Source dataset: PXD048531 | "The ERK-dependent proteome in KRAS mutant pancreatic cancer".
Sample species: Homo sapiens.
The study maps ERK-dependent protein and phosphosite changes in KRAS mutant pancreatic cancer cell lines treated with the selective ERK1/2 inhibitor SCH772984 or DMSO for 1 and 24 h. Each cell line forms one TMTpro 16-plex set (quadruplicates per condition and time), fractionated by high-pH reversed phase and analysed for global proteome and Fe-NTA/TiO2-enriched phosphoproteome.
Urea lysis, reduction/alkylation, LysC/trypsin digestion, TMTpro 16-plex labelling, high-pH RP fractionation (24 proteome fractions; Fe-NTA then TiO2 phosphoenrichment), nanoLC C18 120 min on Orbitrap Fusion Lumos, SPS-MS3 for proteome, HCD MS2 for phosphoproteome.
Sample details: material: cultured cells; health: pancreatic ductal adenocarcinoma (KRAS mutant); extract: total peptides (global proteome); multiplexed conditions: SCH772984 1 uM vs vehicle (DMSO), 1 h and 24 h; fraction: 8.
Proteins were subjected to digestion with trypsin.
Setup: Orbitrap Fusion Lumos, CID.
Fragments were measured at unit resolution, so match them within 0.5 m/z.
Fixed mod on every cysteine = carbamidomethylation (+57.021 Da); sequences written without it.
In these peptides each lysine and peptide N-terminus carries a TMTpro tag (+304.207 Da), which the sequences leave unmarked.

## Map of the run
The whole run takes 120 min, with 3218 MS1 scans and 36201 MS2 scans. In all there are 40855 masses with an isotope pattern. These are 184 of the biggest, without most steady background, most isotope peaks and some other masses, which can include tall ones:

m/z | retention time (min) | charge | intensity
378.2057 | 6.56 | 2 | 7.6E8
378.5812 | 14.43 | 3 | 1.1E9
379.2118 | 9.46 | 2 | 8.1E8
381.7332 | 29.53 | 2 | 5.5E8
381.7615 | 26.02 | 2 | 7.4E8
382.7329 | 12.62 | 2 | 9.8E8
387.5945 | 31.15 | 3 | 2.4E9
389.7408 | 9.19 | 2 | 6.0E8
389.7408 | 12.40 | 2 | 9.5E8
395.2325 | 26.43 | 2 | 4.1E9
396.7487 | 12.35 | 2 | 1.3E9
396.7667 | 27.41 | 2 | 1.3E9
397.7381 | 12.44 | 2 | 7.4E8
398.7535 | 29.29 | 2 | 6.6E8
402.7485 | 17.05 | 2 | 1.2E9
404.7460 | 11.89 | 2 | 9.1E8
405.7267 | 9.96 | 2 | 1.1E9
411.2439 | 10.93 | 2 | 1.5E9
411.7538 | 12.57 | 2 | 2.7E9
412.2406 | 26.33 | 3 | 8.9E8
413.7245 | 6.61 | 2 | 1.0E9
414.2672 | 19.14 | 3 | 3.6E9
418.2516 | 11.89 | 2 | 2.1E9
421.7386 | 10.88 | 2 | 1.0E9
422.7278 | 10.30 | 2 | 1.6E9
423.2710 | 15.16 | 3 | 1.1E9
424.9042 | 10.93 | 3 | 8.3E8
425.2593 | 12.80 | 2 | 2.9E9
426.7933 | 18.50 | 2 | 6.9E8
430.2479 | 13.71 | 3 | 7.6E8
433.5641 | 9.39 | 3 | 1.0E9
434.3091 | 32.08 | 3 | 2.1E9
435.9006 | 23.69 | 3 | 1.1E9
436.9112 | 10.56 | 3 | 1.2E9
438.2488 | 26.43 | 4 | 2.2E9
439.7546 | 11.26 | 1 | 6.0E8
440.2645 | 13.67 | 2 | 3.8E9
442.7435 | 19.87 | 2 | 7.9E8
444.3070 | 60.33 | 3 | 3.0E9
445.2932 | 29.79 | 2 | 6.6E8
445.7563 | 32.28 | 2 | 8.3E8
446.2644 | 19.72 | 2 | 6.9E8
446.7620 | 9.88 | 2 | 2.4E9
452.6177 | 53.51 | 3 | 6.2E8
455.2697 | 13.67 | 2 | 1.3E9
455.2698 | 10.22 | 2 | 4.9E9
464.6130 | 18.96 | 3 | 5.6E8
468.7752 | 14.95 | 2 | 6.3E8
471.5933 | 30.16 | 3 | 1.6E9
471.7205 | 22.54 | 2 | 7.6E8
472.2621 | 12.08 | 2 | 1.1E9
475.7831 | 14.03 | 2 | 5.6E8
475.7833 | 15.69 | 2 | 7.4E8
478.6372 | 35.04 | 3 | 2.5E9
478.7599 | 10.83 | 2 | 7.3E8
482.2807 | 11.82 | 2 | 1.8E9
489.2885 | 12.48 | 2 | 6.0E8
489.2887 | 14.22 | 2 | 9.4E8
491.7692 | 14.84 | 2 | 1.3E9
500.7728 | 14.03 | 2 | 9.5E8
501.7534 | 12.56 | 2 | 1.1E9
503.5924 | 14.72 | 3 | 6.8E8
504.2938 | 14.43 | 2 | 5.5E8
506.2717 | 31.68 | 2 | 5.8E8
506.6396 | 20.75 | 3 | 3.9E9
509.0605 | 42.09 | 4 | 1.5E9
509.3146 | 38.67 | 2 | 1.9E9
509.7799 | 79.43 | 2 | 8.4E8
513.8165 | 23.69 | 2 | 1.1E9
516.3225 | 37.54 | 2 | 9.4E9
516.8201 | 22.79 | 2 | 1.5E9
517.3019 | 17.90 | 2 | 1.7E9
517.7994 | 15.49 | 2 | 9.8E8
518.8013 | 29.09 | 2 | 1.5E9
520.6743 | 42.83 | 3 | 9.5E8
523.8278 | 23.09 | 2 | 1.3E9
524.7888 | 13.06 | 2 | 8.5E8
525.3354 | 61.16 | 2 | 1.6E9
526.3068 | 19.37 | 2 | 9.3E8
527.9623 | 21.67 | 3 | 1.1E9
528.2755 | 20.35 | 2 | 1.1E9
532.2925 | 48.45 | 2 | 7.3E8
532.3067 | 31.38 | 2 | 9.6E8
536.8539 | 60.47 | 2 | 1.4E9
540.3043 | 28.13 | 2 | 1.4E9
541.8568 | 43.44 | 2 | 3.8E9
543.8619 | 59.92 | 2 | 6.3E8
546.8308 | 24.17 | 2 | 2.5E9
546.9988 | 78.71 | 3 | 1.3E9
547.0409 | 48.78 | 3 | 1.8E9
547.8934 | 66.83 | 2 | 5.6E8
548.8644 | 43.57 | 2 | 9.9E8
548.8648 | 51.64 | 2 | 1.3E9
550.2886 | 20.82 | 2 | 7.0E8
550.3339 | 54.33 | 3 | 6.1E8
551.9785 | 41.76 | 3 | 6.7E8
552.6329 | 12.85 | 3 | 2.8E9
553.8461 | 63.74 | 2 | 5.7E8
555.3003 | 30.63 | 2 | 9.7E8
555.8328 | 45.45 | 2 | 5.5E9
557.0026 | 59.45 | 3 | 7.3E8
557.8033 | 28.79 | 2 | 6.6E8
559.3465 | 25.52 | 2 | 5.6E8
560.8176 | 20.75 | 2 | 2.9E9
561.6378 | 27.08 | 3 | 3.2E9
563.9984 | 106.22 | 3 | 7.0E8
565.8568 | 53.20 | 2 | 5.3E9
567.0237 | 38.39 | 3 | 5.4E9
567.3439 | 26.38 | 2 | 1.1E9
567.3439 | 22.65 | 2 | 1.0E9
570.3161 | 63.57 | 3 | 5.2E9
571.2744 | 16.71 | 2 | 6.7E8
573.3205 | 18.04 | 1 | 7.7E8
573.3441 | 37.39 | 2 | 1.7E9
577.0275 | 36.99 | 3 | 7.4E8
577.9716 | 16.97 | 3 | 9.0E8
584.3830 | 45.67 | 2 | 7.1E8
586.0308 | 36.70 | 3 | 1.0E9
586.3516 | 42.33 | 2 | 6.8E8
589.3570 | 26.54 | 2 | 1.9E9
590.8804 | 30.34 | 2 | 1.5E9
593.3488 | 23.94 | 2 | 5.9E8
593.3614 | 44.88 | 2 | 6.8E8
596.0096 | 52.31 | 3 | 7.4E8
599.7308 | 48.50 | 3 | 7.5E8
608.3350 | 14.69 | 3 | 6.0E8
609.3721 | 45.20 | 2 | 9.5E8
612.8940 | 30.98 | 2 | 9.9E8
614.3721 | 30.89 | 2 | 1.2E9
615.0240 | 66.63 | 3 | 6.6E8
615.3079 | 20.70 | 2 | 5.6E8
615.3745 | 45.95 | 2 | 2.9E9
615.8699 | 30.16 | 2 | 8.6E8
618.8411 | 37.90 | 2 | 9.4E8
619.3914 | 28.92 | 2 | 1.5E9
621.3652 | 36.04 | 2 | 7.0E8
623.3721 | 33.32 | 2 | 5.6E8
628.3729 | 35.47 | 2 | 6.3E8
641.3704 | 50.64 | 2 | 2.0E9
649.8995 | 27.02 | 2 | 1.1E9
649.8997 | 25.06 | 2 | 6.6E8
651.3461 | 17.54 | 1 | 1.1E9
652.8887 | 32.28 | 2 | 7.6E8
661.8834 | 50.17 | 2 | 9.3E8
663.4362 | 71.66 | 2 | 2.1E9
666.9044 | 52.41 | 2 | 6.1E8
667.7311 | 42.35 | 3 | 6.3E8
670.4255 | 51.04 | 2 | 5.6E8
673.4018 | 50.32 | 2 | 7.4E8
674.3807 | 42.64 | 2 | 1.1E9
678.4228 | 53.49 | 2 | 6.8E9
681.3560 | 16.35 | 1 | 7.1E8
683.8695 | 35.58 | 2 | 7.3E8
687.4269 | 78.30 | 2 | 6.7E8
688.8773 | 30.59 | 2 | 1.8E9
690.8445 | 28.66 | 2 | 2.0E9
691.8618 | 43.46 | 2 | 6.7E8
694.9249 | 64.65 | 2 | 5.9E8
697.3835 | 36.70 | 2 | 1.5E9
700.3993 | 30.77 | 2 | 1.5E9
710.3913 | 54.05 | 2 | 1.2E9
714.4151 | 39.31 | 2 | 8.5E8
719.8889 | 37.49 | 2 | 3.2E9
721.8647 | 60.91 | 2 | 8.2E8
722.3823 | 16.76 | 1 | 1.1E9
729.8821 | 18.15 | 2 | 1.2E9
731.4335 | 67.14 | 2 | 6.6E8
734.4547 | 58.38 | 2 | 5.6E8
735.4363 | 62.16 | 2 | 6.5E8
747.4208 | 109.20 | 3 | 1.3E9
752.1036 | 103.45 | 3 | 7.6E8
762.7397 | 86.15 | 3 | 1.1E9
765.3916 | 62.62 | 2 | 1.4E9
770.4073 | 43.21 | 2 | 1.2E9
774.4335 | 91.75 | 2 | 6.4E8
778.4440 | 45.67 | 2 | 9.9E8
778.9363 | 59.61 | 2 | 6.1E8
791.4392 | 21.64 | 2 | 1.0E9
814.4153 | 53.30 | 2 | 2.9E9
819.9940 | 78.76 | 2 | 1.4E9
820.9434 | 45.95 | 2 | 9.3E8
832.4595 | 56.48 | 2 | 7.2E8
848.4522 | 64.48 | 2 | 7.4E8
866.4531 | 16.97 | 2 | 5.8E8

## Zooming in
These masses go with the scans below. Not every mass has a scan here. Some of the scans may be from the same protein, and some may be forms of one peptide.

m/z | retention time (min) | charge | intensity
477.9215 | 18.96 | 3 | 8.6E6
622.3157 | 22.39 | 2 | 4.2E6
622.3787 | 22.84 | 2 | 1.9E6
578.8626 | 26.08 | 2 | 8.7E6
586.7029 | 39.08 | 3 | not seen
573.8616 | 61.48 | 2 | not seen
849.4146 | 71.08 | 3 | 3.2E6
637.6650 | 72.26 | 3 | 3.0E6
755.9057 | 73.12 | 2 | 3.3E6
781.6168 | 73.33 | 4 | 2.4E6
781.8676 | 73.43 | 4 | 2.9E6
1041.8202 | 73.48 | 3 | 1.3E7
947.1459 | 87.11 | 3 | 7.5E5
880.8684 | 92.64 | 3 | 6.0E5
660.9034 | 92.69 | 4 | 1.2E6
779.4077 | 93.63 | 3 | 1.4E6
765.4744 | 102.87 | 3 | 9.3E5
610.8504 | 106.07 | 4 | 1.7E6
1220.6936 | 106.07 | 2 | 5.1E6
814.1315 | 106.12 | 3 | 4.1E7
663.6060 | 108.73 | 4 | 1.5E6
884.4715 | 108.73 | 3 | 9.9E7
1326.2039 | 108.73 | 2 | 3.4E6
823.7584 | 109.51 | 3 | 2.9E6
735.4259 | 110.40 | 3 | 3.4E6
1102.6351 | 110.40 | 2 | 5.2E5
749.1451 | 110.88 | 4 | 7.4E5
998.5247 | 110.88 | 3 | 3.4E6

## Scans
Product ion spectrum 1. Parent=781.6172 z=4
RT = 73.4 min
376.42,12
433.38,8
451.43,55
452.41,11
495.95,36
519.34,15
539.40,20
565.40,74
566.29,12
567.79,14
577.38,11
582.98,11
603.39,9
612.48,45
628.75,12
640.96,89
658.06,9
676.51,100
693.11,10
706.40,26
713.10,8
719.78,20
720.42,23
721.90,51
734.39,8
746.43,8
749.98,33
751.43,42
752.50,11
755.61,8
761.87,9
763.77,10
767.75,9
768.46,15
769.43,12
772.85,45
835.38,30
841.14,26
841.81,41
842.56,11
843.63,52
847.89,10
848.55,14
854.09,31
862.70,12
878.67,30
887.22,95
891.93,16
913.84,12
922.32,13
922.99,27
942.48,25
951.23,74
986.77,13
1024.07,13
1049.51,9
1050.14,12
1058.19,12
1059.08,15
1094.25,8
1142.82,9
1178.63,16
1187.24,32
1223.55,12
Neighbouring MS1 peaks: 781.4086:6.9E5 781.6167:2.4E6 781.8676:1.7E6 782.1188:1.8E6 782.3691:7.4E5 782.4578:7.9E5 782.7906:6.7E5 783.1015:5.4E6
Peaks accounted for:
mz,ion
376.42,y3++
433.38,b1 or y1-H2O
451.43,y1
452.41,y1 isotope
495.95,y6++
539.40,y7++
565.40,y2
566.29,y2 isotope
582.98,y8++
612.48,b8++
676.51,b10++
706.40,b3
719.78,b11++
721.90,y10++
734.39,y3-NH3
751.43,y3
752.50,y3 isotope
835.38,b4
841.81,b13++
843.63,y12++
887.22,y13++
951.23,y15++
986.77,y16++
1024.07,b16++
1187.24,b20++
1223.55,b8
Shortlist:
* QCLEDSDAGASNEYDSSPAAWNK | very strong
From: ATP-dependent DNA helicase Q1 (RECQL, P46063)

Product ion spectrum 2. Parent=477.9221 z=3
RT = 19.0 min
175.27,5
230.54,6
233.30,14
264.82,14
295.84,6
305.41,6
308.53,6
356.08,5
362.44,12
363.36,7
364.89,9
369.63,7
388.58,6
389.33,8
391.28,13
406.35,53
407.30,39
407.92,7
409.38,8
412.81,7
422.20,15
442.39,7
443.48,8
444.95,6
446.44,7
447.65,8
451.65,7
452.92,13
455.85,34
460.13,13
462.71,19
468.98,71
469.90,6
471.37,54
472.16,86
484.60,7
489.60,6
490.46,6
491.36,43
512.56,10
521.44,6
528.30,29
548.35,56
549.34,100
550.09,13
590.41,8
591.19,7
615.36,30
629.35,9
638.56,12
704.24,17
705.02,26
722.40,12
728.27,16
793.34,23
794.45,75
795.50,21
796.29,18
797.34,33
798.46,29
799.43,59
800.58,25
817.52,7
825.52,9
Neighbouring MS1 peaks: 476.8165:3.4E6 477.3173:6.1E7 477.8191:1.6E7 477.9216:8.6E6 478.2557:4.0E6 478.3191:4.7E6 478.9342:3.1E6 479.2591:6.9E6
Peaks accounted for:
mz,ion
175.27,y1
264.82,y4++
364.89,y6++
391.28,y3
409.38,b5++
422.20,y7++
452.92,b6++
471.37,y8++
472.16,p-H2O+++
491.36,b2
512.56,b7-H2O++
521.44,b7++
528.30,y4
590.41,b3
615.36,y5
629.35,b9++
728.27,y6
817.52,b5
Shortlist:
* ADVNLSHSER | very strong
From: Pericentrin (PCNT, O95613)

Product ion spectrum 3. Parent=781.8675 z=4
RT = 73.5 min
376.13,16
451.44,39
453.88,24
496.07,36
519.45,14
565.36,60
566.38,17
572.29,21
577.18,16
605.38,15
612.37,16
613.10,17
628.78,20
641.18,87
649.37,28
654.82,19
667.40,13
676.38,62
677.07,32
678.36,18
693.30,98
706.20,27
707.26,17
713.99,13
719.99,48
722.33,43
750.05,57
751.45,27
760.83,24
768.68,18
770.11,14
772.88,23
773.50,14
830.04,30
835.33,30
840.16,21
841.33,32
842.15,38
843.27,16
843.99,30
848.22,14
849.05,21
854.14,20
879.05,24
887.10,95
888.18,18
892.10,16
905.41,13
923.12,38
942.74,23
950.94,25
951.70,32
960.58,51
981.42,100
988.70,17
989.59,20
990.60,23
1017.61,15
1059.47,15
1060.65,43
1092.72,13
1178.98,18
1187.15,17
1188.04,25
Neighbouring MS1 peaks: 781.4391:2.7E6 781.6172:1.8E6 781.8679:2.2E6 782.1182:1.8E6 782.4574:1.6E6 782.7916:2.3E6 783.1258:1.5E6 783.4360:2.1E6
Peaks accounted for:
mz,ion
451.44,y1
496.07,y6++
565.36,y2
566.38,y2 isotope
678.36,a3
706.20,b3
719.99,b11++
751.45,y3
835.33,b4
841.33,b13++
887.10,y13++
923.12,b14++
950.94,y15++
990.60,y6
1187.15,b20++
Shortlist:
* QCLEDSDAGASNEYDSSPAAWNK picked at isotope +1 | strong
From: ATP-dependent DNA helicase Q1 (RECQL, P46063)

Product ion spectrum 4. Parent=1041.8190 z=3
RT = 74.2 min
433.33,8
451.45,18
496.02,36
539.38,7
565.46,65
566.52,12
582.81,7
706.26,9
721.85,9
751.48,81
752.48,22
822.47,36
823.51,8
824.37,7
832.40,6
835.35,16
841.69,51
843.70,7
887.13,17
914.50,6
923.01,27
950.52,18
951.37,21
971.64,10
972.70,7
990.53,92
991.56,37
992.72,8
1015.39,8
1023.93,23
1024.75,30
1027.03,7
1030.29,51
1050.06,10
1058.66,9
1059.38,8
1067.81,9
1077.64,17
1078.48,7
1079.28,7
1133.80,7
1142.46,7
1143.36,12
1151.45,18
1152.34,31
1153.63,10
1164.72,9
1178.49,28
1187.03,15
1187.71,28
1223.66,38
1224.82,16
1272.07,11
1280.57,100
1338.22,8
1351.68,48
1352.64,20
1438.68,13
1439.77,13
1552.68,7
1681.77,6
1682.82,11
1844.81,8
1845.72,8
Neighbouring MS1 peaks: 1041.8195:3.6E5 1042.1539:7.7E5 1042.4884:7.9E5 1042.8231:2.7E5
Same neutral mass as scan 1, at another charge. Recurring here: scan 1's y3, y6++, y7++, y8++, y10++, y12++, y13++ and y15++.
Peaks accounted for:
mz,ion
433.33,b1
451.45,y1
496.02,y6++
539.38,y7++
565.46,y2
566.52,y2 isotope
582.81,y8++
721.85,y10++
751.48,y3
752.48,y3 isotope
822.47,y4
823.51,y4 isotope
832.40,b13-H2O++
835.35,b4
841.69,b13++
843.70,y12++
887.13,y13++
950.52,b5
951.37,y15++
971.64,b15-H2O++
990.53,y6
991.56,y6 isotope
1023.93,b16++
1058.66,b17-H2O++
1067.81,b17++
1077.64,y7
1078.48,y7 isotope
1142.46,b19-H2O++
1151.45,b19++
1164.72,y8
1187.03,b20++
1223.66,b8
1224.82,b8 isotope
1280.57,b9
1351.68,b10
1352.64,b10 isotope
1438.68,b11
1439.77,b11 isotope
1552.68,b12
1681.77,b13
1844.81,b14
1845.72,b14 isotope
Shortlist:
* QCLEDSDAGASNEYDSSPAAWNK | very strong
From: ATP-dependent DNA helicase Q1 (RECQL, P46063)

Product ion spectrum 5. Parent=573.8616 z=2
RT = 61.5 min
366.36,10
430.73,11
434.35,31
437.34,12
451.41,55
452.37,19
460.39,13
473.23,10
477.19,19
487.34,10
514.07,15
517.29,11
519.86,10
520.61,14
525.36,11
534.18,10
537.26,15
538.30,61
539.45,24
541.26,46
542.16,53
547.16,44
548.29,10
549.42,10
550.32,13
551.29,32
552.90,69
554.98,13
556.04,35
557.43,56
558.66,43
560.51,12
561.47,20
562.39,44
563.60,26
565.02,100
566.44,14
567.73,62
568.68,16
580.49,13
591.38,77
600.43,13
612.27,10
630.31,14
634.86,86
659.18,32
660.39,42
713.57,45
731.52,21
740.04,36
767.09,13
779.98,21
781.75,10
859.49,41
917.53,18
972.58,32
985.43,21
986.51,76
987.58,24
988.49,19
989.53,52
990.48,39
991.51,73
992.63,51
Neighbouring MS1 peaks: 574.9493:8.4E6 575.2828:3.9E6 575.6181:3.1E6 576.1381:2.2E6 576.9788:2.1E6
Peaks accounted for:
mz,ion
434.35,b1
487.34,y4
565.02,p-H2O++
600.43,y5
660.39,b3
713.57,y6
731.52,b4
859.49,b5
972.58,b6
Shortlist:
* EILAQLR | strong
From: Rho GTPase-activating protein 29 (ARHGAP29, Q52LW3)

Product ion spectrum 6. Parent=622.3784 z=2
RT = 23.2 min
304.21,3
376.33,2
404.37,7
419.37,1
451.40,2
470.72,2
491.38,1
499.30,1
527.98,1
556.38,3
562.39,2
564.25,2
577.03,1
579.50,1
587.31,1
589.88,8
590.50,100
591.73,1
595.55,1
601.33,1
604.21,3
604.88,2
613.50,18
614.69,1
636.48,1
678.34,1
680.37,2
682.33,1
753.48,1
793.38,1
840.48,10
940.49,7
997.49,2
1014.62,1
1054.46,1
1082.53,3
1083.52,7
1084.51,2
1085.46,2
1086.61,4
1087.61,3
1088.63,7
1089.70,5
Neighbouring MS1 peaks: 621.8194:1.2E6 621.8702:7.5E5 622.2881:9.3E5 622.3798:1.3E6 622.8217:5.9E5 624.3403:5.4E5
Peaks accounted for:
mz,ion
376.33,a1
404.37,b1
451.40,y1
613.50,p-H2O++
840.48,y6
Shortlist:
* VSAGSSK | strong
From: CLIP-associating protein 2 (CLASP2, O75122)

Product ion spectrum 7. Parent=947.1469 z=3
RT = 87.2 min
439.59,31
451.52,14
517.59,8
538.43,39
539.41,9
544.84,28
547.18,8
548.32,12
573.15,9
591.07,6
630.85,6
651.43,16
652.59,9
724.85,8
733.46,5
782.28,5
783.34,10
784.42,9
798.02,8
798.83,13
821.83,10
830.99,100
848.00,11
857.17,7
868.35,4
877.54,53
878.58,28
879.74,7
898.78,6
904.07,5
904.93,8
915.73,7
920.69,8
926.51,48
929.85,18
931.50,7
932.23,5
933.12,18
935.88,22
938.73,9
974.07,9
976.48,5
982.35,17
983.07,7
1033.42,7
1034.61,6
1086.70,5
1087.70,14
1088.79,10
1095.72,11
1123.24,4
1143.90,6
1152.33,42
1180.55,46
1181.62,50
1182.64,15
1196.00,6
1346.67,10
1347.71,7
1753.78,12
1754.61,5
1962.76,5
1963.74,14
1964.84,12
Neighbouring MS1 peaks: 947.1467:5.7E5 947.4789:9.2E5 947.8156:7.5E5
Peaks accounted for:
mz,ion
439.59,y5++
451.52,y1
538.43,y2
539.41,y2 isotope
547.18,b2
651.43,y3
652.59,y3 isotope
724.85,y11++
733.46,b4
877.54,y5
878.58,y5 isotope
904.07,y14++
976.48,b6
982.35,b16++
1033.42,b7
1087.70,y7
1088.79,y7 isotope
1180.55,b8
Shortlist:
* NQGEENGFPDSTGDPLPEISK | very strong
From: Ectodysplasin-A receptor-associated adapter protein (EDARADD, Q8WWZ3)

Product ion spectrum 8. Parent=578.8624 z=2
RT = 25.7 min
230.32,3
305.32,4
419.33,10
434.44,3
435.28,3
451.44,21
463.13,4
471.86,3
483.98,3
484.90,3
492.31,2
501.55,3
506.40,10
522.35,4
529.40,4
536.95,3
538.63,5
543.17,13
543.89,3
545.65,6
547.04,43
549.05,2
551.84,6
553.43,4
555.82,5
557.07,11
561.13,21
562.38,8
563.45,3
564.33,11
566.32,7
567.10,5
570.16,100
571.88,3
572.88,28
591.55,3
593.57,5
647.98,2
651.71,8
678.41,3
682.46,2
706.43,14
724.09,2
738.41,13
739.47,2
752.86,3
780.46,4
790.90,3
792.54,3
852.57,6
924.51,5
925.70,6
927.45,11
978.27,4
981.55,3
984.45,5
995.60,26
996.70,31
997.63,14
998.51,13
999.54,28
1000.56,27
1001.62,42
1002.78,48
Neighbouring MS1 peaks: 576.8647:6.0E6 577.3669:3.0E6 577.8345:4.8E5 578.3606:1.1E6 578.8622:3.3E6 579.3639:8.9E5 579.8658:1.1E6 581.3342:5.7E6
Peaks accounted for: -
Shortlist: unidentified

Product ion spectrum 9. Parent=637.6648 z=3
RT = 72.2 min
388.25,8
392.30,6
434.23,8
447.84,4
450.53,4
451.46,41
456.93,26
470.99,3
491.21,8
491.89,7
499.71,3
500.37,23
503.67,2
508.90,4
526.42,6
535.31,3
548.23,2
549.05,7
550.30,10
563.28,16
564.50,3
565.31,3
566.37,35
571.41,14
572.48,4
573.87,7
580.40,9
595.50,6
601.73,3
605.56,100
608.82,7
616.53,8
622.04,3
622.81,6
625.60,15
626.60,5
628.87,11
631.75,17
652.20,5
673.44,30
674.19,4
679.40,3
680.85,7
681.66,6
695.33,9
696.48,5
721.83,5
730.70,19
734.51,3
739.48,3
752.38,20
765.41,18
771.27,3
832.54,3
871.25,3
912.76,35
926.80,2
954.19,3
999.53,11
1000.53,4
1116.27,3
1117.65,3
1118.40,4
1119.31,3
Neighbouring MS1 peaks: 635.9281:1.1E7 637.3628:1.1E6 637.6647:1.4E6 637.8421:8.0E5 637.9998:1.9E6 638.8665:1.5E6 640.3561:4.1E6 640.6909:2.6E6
Peaks accounted for:
mz,ion
392.30,b1
434.23,y1-NH3
451.46,y1
456.93,y5++ or b5++
491.21,y6-H2O++ or b6-H2O++
500.37,y6++ or b6++
566.37,y2
571.41,b7-H2O++
573.87,y7++
580.40,b7++
631.75,p-H2O+++
673.44,b9++
695.33,y3
696.48,y3 isotope
730.70,b10++
734.51,y4-H2O
752.38,y4
765.41,b4
912.76,b5 or y5
999.53,y6 or b6
Shortlist:
* SPYLFSCGEDK | very strong
From: Pleiotropic regulator 1 (PLRG1, O43660)

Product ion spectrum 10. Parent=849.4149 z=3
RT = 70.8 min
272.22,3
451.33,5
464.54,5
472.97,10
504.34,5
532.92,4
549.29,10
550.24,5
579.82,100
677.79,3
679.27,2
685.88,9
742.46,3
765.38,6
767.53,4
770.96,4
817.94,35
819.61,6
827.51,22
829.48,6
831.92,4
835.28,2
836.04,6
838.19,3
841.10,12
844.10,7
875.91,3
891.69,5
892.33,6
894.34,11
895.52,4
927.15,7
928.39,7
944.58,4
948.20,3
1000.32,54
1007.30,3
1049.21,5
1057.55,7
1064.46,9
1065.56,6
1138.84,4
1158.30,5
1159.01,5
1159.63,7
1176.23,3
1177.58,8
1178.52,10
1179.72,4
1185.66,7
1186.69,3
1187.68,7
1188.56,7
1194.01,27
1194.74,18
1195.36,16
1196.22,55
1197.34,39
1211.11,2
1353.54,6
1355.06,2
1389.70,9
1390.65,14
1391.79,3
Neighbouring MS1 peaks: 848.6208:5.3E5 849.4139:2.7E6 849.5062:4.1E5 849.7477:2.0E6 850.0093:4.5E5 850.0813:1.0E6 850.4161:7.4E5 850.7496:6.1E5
Peaks accounted for:
mz,ion
272.22,y2
472.97,y7++
549.29,b2
765.38,b4
817.94,y14-H2O++
829.48,y6-H2O
894.34,b5
895.52,b5 isotope
944.58,y7
1064.46,b7
1065.56,b7 isotope
1159.63,b8-H2O
1177.58,b8
1178.52,b18-NH3++
1389.70,b10
Shortlist:
* EDSEELGLPDVNPMCQRPR | very strong
From: Rho GTPase-activating protein 29 (ARHGAP29, Q52LW3)

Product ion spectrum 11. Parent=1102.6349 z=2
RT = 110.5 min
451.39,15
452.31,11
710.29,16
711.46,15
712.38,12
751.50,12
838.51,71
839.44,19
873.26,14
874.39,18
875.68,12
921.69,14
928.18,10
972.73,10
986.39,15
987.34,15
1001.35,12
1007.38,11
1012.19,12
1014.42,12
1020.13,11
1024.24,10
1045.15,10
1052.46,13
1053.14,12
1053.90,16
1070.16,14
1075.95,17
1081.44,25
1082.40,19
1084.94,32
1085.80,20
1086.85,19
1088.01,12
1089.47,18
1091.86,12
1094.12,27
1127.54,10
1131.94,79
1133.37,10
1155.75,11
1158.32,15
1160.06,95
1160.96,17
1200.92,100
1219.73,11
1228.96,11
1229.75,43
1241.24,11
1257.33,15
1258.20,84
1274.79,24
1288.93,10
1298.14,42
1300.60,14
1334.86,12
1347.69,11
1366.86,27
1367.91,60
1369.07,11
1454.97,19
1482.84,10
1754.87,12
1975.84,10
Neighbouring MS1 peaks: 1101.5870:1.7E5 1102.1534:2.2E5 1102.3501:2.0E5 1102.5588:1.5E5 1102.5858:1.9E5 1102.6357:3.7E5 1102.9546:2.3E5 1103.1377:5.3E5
Peaks accounted for:
mz,ion
451.39,y1
838.51,b5
839.44,b5 isotope
1366.86,y9
Shortlist:
* STMVDPAINLFFLK | strong
From: Pre-mRNA-splicing regulator WTAP (WTAP, Q15007)

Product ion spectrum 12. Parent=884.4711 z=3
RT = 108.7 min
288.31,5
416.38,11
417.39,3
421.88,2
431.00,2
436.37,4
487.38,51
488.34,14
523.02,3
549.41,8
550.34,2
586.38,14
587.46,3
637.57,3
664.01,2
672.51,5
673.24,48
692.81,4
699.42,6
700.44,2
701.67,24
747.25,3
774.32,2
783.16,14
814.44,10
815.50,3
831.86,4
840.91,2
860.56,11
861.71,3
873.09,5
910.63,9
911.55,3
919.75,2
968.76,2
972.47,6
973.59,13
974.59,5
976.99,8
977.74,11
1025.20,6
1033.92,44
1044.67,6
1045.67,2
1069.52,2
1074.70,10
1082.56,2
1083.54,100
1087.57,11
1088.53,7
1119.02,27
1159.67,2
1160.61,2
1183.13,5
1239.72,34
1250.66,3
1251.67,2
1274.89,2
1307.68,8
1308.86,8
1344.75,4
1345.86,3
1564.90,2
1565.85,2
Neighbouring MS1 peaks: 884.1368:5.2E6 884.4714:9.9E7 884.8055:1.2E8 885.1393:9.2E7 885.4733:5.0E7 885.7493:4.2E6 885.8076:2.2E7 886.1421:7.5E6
Peaks accounted for:
mz,ion
288.31,y2
416.38,y3
417.39,y3 isotope
436.37,b1
487.38,y4
488.34,y4 isotope
549.41,b2
550.34,b2 isotope
586.38,y5
587.46,y5 isotope
673.24,b10++
699.42,y6
700.44,y6 isotope
701.67,b11++
783.16,b12++
814.44,y7
815.50,y7 isotope
860.56,b5
861.71,b5 isotope
910.63,b15-H2O++
972.47,y9
973.59,b6
974.59,b6 isotope
976.99,b16++
1033.92,b17++
1044.67,b7
1045.67,b7 isotope
1069.52,y10-H2O
1083.54,b18++
1087.57,y10
1088.53,y10 isotope
1119.02,b19++
1159.67,b8
1160.61,b8 isotope
1250.66,y11
1251.67,y11 isotope
1307.68,y12
1308.86,y12 isotope
1344.75,b10
1345.86,b10 isotope
1564.90,b12
1565.85,b12 isotope
Shortlist:
* MLPTIIADNAGYDSADLVAQLR | very strong
From: T-complex protein 1 subunit beta (CCT2, P78371)

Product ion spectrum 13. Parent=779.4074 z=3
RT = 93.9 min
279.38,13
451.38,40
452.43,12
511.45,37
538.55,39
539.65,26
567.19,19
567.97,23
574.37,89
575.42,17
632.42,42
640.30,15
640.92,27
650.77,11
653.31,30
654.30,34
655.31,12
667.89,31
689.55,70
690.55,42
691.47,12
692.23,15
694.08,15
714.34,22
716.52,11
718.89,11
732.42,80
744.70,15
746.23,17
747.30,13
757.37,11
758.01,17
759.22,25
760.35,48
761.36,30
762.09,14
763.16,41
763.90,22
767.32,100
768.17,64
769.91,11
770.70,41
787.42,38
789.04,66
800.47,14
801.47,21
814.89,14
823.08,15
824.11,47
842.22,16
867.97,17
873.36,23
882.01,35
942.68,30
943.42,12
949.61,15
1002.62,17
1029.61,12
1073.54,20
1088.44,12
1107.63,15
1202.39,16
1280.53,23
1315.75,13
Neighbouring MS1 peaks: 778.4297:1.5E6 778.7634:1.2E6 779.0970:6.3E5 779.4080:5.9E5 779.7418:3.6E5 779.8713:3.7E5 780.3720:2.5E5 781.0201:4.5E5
Peaks accounted for:
mz,ion
511.45,b7++
567.97,b8++
574.37,y5
575.42,y5 isotope
632.42,b9++
654.30,y17+++
667.89,b10++
716.52,b4
732.42,b11++
760.35,y6
761.36,y6 isotope
787.42,b5
789.04,b12++
873.36,y7
882.01,b13++
1002.62,y8
1073.54,y9
1202.39,y10
1315.75,y11
Shortlist:
* AGPWAPHLEAELWPSQSR | very strong
From: Protein-glucosylgalactosylhydroxylysine glucosidase (PGGHG, Q32M88)

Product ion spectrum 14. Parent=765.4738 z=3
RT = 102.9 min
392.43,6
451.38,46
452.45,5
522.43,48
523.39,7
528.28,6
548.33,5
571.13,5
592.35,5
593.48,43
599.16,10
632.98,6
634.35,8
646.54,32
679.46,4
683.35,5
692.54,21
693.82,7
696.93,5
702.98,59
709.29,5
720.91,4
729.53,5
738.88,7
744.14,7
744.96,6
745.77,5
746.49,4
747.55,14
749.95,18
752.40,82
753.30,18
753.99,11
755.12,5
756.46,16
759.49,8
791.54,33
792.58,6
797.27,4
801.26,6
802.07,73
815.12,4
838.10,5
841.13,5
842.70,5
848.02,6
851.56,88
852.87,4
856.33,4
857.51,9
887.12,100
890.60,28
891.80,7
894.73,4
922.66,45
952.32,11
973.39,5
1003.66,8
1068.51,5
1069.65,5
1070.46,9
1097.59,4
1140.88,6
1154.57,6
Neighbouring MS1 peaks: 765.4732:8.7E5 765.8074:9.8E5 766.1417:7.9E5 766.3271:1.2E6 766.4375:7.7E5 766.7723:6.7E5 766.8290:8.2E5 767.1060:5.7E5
Peaks accounted for:
mz,ion
392.43,b1
451.38,y1
452.45,y1 isotope
522.43,y2
523.39,y2 isotope
593.48,y3
646.54,b10++
692.54,y4
702.98,b11++
752.40,b12++
756.46,y12++ or a5
791.54,y5
792.58,y5 isotope
802.07,b13++
851.56,b14++
857.51,a6
887.12,b15++
890.60,y6
922.66,b16++
952.32,y16++
1003.66,y7
1140.88,y8
Shortlist:
* SPPTPTGLVHLVVVAAK | very strong
From: Uncharacterized protein KIAA2013 (KIAA2013, Q8IYS2)

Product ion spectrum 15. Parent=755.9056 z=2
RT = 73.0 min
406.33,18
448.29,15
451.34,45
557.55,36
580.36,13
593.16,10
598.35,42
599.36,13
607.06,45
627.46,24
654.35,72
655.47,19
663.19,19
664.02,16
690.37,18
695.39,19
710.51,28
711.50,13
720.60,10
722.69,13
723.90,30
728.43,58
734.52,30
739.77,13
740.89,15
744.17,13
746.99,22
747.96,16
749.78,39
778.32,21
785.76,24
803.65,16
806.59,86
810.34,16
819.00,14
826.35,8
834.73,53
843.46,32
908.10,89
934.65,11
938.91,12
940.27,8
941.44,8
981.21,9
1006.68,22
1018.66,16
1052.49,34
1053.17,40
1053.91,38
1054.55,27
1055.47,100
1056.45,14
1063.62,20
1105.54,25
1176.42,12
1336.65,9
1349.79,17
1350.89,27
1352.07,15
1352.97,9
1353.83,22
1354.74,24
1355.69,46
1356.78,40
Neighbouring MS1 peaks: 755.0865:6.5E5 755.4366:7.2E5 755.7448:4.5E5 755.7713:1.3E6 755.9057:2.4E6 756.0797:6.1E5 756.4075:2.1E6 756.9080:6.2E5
Peaks accounted for:
mz,ion
406.33,b1
448.29,y3
690.37,b4
746.99,p-H2O++
803.65,b5
934.65,b6
1006.68,y8
1063.62,b7
1105.54,y9
1336.65,b9
Shortlist:
* TVGQLMELCR | strong
From: Ectodysplasin-A receptor-associated adapter protein (EDARADD, Q8WWZ3)

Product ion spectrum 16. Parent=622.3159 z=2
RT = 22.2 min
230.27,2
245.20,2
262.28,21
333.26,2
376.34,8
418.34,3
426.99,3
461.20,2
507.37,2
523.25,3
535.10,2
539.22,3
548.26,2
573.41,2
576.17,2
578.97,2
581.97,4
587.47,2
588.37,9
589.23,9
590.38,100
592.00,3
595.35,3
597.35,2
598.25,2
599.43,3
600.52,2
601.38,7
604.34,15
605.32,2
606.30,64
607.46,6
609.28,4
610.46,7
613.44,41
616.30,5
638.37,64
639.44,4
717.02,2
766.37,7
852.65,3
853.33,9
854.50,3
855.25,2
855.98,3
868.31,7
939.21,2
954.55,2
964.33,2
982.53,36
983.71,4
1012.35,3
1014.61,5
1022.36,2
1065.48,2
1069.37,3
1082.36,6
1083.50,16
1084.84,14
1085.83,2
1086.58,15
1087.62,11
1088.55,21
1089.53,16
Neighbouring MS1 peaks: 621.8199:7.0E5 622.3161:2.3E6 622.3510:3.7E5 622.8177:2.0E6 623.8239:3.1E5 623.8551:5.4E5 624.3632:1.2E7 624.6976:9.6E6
Peaks accounted for:
mz,ion
245.20,y2-NH3
262.28,y2
376.34,b1
523.25,b2
588.37,y5-H2O
589.23,y5-NH3
606.30,y5
607.46,y5 isotope
610.46,a3
613.44,p-H2O++
638.37,b3
639.44,b3 isotope
766.37,b4
853.33,b5
854.50,b5 isotope
868.31,y7
982.53,b6
983.71,b6 isotope
1069.37,b7
Shortlist:
* AFDQSESR | very strong
From: Pleiotropic regulator 1 (PLRG1, O43660)

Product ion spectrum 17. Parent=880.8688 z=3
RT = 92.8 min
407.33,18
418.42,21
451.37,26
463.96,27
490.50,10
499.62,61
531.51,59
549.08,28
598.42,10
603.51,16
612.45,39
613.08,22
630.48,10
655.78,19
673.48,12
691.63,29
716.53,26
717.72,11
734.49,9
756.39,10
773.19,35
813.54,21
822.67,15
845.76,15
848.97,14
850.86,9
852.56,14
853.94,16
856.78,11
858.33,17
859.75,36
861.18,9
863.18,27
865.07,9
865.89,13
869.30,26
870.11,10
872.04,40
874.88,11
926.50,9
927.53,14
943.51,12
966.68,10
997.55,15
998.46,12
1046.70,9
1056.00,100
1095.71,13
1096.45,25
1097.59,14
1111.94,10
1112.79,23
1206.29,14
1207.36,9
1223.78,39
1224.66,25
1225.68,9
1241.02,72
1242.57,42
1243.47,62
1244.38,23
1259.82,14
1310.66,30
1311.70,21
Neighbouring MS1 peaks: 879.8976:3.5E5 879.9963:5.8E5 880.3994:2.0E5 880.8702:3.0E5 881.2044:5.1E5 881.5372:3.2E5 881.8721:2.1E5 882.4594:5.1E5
Peaks accounted for:
mz,ion
418.42,b1
451.37,y1
499.62,y3++ or b7++
531.51,b2
549.08,b8++ or y9+++
612.45,y5++
630.48,b9++
691.63,y7++
756.39,b4
773.19,y8++
822.67,y9++ or b13++
858.33,y10++
926.50,b6
943.51,y12++
997.55,y3 or b7
1056.00,y14++
1095.71,b15++
1223.78,y5
1224.66,y5 isotope
1259.82,b9
1310.66,y6
1311.70,y6 isotope
Shortlist:
* LLPQGLAVYASPENKK | very strong
From: Large ribosomal subunit protein bL9m (MRPL9, Q9BYD2)

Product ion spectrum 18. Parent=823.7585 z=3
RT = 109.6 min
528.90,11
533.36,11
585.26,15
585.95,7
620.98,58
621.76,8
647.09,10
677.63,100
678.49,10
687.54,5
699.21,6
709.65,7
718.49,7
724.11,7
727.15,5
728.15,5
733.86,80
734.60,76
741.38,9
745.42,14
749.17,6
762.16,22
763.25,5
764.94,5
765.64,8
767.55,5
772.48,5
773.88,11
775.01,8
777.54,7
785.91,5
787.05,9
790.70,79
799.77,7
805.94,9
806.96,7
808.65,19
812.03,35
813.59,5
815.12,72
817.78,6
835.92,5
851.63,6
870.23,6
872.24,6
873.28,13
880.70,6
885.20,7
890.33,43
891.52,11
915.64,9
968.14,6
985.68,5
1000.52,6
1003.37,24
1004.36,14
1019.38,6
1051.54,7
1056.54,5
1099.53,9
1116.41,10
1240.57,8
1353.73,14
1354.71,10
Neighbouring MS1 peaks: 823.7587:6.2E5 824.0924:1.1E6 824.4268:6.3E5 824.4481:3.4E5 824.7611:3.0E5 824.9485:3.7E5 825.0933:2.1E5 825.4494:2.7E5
Peaks accounted for:
mz,ion
528.90,b6++
533.36,y4
585.26,b7++
620.98,b8++
647.09,y5
677.63,b9++
733.86,b10++
741.38,b3
762.16,y6
763.25,y6 isotope
790.70,b11++
872.24,y7-H2O
873.28,y7-NH3
890.33,y7
891.52,y7 isotope
1003.37,y8
1004.36,y8 isotope
1056.54,b6
1099.53,y9-NH3
1116.41,y9
1240.57,b8
1353.73,b9
1354.71,b9 isotope
Shortlist:
* LYCSEVLAILLQDNDENR | very strong
From: Beta-catenin-like protein 1 (CTNNBL1, Q8WYA6)

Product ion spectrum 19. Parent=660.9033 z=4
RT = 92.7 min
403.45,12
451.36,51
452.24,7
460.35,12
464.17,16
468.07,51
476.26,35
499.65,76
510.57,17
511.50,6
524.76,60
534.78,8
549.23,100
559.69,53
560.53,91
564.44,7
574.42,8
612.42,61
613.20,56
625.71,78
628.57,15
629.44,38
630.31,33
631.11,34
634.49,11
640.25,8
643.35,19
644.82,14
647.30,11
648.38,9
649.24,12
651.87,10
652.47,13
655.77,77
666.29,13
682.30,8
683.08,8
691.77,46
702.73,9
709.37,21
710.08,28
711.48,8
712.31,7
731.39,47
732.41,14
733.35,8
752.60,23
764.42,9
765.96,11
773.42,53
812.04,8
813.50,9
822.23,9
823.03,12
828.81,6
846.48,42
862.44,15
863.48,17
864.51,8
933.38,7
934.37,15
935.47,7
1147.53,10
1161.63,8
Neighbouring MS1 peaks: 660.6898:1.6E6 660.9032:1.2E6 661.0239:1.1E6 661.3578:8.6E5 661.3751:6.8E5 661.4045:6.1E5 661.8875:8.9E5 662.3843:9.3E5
The same neutral mass as scan 17, at another charge and at about the same time. The peaks in common include that scan's y1, y5++ and y8++.
Peaks accounted for:
mz,ion
451.36,y1
452.24,y1 isotope
549.23,b8++
612.42,y5++
628.57,b3
629.44,y12+++
709.37,b11++
773.42,y8++
Shortlist:
* LLPQGLAVYASPENKK | very strong
From: Large ribosomal subunit protein bL9m (MRPL9, Q9BYD2)

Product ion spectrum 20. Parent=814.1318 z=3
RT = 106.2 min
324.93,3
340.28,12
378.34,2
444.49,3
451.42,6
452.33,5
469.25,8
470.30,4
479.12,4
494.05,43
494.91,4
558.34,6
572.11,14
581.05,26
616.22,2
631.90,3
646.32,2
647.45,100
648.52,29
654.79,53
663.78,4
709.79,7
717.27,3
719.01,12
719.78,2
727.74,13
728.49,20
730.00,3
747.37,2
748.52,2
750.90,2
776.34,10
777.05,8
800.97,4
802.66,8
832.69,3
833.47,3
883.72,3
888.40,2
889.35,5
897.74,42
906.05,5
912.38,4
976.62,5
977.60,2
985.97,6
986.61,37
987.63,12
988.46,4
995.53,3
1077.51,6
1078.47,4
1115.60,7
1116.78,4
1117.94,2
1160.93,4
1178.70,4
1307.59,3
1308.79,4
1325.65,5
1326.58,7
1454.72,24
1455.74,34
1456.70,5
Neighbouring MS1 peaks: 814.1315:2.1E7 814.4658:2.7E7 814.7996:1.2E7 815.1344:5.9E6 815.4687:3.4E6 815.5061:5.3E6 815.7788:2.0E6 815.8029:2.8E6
Peaks accounted for:
mz,ion
451.42,y1
494.05,y6++
558.34,y7++
581.05,b9-H2O++
616.22,b3-H2O
631.90,y8++
647.45,y3
648.52,y3 isotope
654.79,b10-H2O++
719.01,b11-H2O++
727.74,b11++
747.37,b4
776.34,y4 or b12++
897.74,b14++
976.62,b7
977.60,b7 isotope
986.61,y6
987.63,y6 isotope
995.53,b16++
1077.51,b8
1078.47,b8 isotope
1115.60,y7
1116.78,y7 isotope
1178.70,b9
1325.65,b10
1454.72,b11
Shortlist:
* LESLSAATTFEPLEPVK | very strong
From: Nuclear pore complex protein Nup93 (NUP93, Q8N1F7)

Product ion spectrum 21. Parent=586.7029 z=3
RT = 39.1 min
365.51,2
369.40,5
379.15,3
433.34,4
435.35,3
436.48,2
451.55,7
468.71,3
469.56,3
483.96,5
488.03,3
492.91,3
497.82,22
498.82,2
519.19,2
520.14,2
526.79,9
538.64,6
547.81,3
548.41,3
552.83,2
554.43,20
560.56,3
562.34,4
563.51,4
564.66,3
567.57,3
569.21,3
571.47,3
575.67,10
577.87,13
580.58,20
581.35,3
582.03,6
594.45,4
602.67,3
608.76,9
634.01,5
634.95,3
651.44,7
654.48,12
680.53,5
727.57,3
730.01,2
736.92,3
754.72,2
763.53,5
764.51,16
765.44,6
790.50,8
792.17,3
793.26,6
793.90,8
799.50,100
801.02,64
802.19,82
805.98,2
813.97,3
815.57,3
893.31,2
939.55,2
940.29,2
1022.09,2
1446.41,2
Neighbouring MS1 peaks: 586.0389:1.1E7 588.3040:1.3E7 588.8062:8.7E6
Peaks accounted for:
mz,ion
369.40,b1++
451.55,y1
497.82,b3++
554.43,b4++
580.58,y2
651.44,y3
654.48,b6++
764.51,y4
765.44,y4 isotope
Shortlist:
* KQELAEK | very strong
From: E3 ubiquitin-protein ligase TRIM21 (TRIM21, P19474)

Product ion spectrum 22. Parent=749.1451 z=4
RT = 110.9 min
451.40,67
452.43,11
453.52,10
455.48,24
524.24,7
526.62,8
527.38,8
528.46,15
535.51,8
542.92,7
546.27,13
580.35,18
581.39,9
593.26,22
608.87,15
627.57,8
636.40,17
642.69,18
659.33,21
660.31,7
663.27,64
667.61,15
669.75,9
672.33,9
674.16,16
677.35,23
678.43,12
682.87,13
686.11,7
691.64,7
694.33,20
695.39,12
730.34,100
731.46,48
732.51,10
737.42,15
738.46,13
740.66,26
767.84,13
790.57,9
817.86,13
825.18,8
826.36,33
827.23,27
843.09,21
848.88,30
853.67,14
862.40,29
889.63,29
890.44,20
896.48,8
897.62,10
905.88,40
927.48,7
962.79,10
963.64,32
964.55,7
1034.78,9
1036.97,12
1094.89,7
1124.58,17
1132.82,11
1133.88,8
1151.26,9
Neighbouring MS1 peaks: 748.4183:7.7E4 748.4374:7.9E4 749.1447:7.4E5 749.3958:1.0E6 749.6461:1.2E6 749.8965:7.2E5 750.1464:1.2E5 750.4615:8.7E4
Peaks accounted for:
mz,ion
451.40,y1
452.43,y1 isotope
546.27,b2
580.35,y2
581.39,y2 isotope
608.87,y7++
659.33,b3
660.31,b3 isotope
677.35,y3-NH3
678.43,y3-NH3 isotope
694.33,y3
730.34,b4
731.46,b4 isotope
826.36,y10++
889.63,b13++
905.88,y12++
1034.78,y14++
1132.82,y16++
Shortlist:
* QILAPVEESACQFFFDLNEK | very strong
From: CWF19-like protein 1 (CWF19L1, Q69YN2)

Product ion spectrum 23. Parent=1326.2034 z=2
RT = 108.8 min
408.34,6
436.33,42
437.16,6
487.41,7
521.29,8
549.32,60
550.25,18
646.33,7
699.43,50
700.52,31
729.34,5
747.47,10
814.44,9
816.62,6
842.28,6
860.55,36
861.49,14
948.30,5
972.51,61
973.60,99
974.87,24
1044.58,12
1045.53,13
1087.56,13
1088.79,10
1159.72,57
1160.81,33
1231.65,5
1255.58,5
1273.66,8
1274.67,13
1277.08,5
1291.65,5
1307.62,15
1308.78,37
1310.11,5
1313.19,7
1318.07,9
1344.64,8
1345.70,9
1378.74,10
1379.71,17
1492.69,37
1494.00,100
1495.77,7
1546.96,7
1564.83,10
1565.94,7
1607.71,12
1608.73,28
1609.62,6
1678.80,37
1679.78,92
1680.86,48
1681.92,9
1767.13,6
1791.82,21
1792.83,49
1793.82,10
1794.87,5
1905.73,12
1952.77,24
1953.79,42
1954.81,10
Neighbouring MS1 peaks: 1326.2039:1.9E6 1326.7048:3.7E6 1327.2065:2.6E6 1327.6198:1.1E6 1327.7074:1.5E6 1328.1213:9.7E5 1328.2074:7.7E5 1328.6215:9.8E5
Same neutral mass as scan 12, at another charge and at about the same time. Shared peaks include that scan's b10, b12, y4, y6, y7, y9, y10 and y12.
Peaks accounted for:
mz,ion
408.34,a1
436.33,b1
437.16,b1 isotope
487.41,y4
521.29,a2
549.32,b2
550.25,b2 isotope
646.33,b3
699.43,y6
729.34,b4-H2O
747.47,b4
814.44,y7
860.55,b5
861.49,b5 isotope
972.51,y9
973.60,b6
1044.58,b7
1087.56,y10
1159.72,b8
1160.81,b8 isotope
1255.58,b9-H2O
1273.66,b9
1307.62,y12
1318.07,p-NH3++
1344.64,b10
1378.74,y13
1492.69,y14
1564.83,b12
1565.94,b12 isotope
1607.71,y15
1678.80,y16
1679.78,b13
1680.86,b13 isotope
1791.82,y17
Shortlist:
* MLPTIIADNAGYDSADLVAQLR | very strong
From: T-complex protein 1 subunit beta (CCT2, P78371)

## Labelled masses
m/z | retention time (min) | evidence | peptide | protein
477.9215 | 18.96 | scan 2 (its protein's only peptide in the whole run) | ADVNLSHSER | PCNT (rests on one peptide)
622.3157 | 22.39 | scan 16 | AFDQSESR | PLRG1
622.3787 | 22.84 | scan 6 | VSAGSSK | CLASP2
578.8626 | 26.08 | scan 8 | unlabelled | -
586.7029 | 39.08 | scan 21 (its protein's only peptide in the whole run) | KQELAEK | TRIM21 (rests on one peptide)
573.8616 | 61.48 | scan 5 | EILAQLR | ARHGAP29
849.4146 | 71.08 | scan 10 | EDSEELGLPDVNPMCQRPR | ARHGAP29
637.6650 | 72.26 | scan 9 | SPYLFSCGEDK | PLRG1
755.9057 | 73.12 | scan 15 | TVGQLMELCR | EDARADD
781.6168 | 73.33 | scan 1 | QCLEDSDAGASNEYDSSPAAWNK | RECQL
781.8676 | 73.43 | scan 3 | QCLEDSDAGASNEYDSSPAAWNK picked at isotope +1 | RECQL
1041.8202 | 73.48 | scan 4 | QCLEDSDAGASNEYDSSPAAWNK | RECQL
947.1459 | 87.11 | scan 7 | NQGEENGFPDSTGDPLPEISK | EDARADD
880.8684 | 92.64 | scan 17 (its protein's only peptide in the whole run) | LLPQGLAVYASPENKK | MRPL9 (rests on one peptide)
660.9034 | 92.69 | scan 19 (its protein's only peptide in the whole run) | LLPQGLAVYASPENKK | MRPL9 (rests on one peptide)
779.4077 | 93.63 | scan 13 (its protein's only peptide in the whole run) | AGPWAPHLEAELWPSQSR | PGGHG (rests on one peptide)
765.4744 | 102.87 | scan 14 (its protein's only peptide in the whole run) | SPPTPTGLVHLVVVAAK | KIAA2013 (rests on one peptide)
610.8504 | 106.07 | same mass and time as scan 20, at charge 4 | LESLSAATTFEPLEPVK | NUP93
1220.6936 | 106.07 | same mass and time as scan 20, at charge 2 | LESLSAATTFEPLEPVK | NUP93
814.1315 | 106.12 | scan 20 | LESLSAATTFEPLEPVK | NUP93
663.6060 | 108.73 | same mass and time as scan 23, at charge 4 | MLPTIIADNAGYDSADLVAQLR | CCT2
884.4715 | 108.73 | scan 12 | MLPTIIADNAGYDSADLVAQLR | CCT2
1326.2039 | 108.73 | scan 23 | MLPTIIADNAGYDSADLVAQLR | CCT2
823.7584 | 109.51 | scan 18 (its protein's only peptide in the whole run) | LYCSEVLAILLQDNDENR | CTNNBL1 (rests on one peptide)
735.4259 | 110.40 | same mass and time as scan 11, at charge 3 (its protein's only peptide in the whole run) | STMVDPAINLFFLK | WTAP (rests on one peptide)
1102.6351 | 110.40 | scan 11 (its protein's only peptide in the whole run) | STMVDPAINLFFLK | WTAP (rests on one peptide)
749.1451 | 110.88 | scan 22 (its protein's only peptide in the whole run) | QILAPVEESACQFFFDLNEK | CWF19L1 (rests on one peptide)
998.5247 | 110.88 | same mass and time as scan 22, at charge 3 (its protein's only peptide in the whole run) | QILAPVEESACQFFFDLNEK | CWF19L1 (rests on one peptide)

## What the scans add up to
- Scans 5 and 10: 2 peptides of Rho GTPase-activating protein 29 (ARHGAP29, Q52LW3). These scans cover residues 409-415 and 1225-1243 of its 1261 residues.
- Scans 7 and 15: 2 peptides of Ectodysplasin-A receptor-associated adapter protein (EDARADD, Q8WWZ3). These scans cover residues 72-92 and 175-184 of its 215 residues.
- Scans 9 and 16: 2 peptides of Pleiotropic regulator 1 (PLRG1, O43660). These scans cover residues 258-268 and 469-476 of its 514 residues.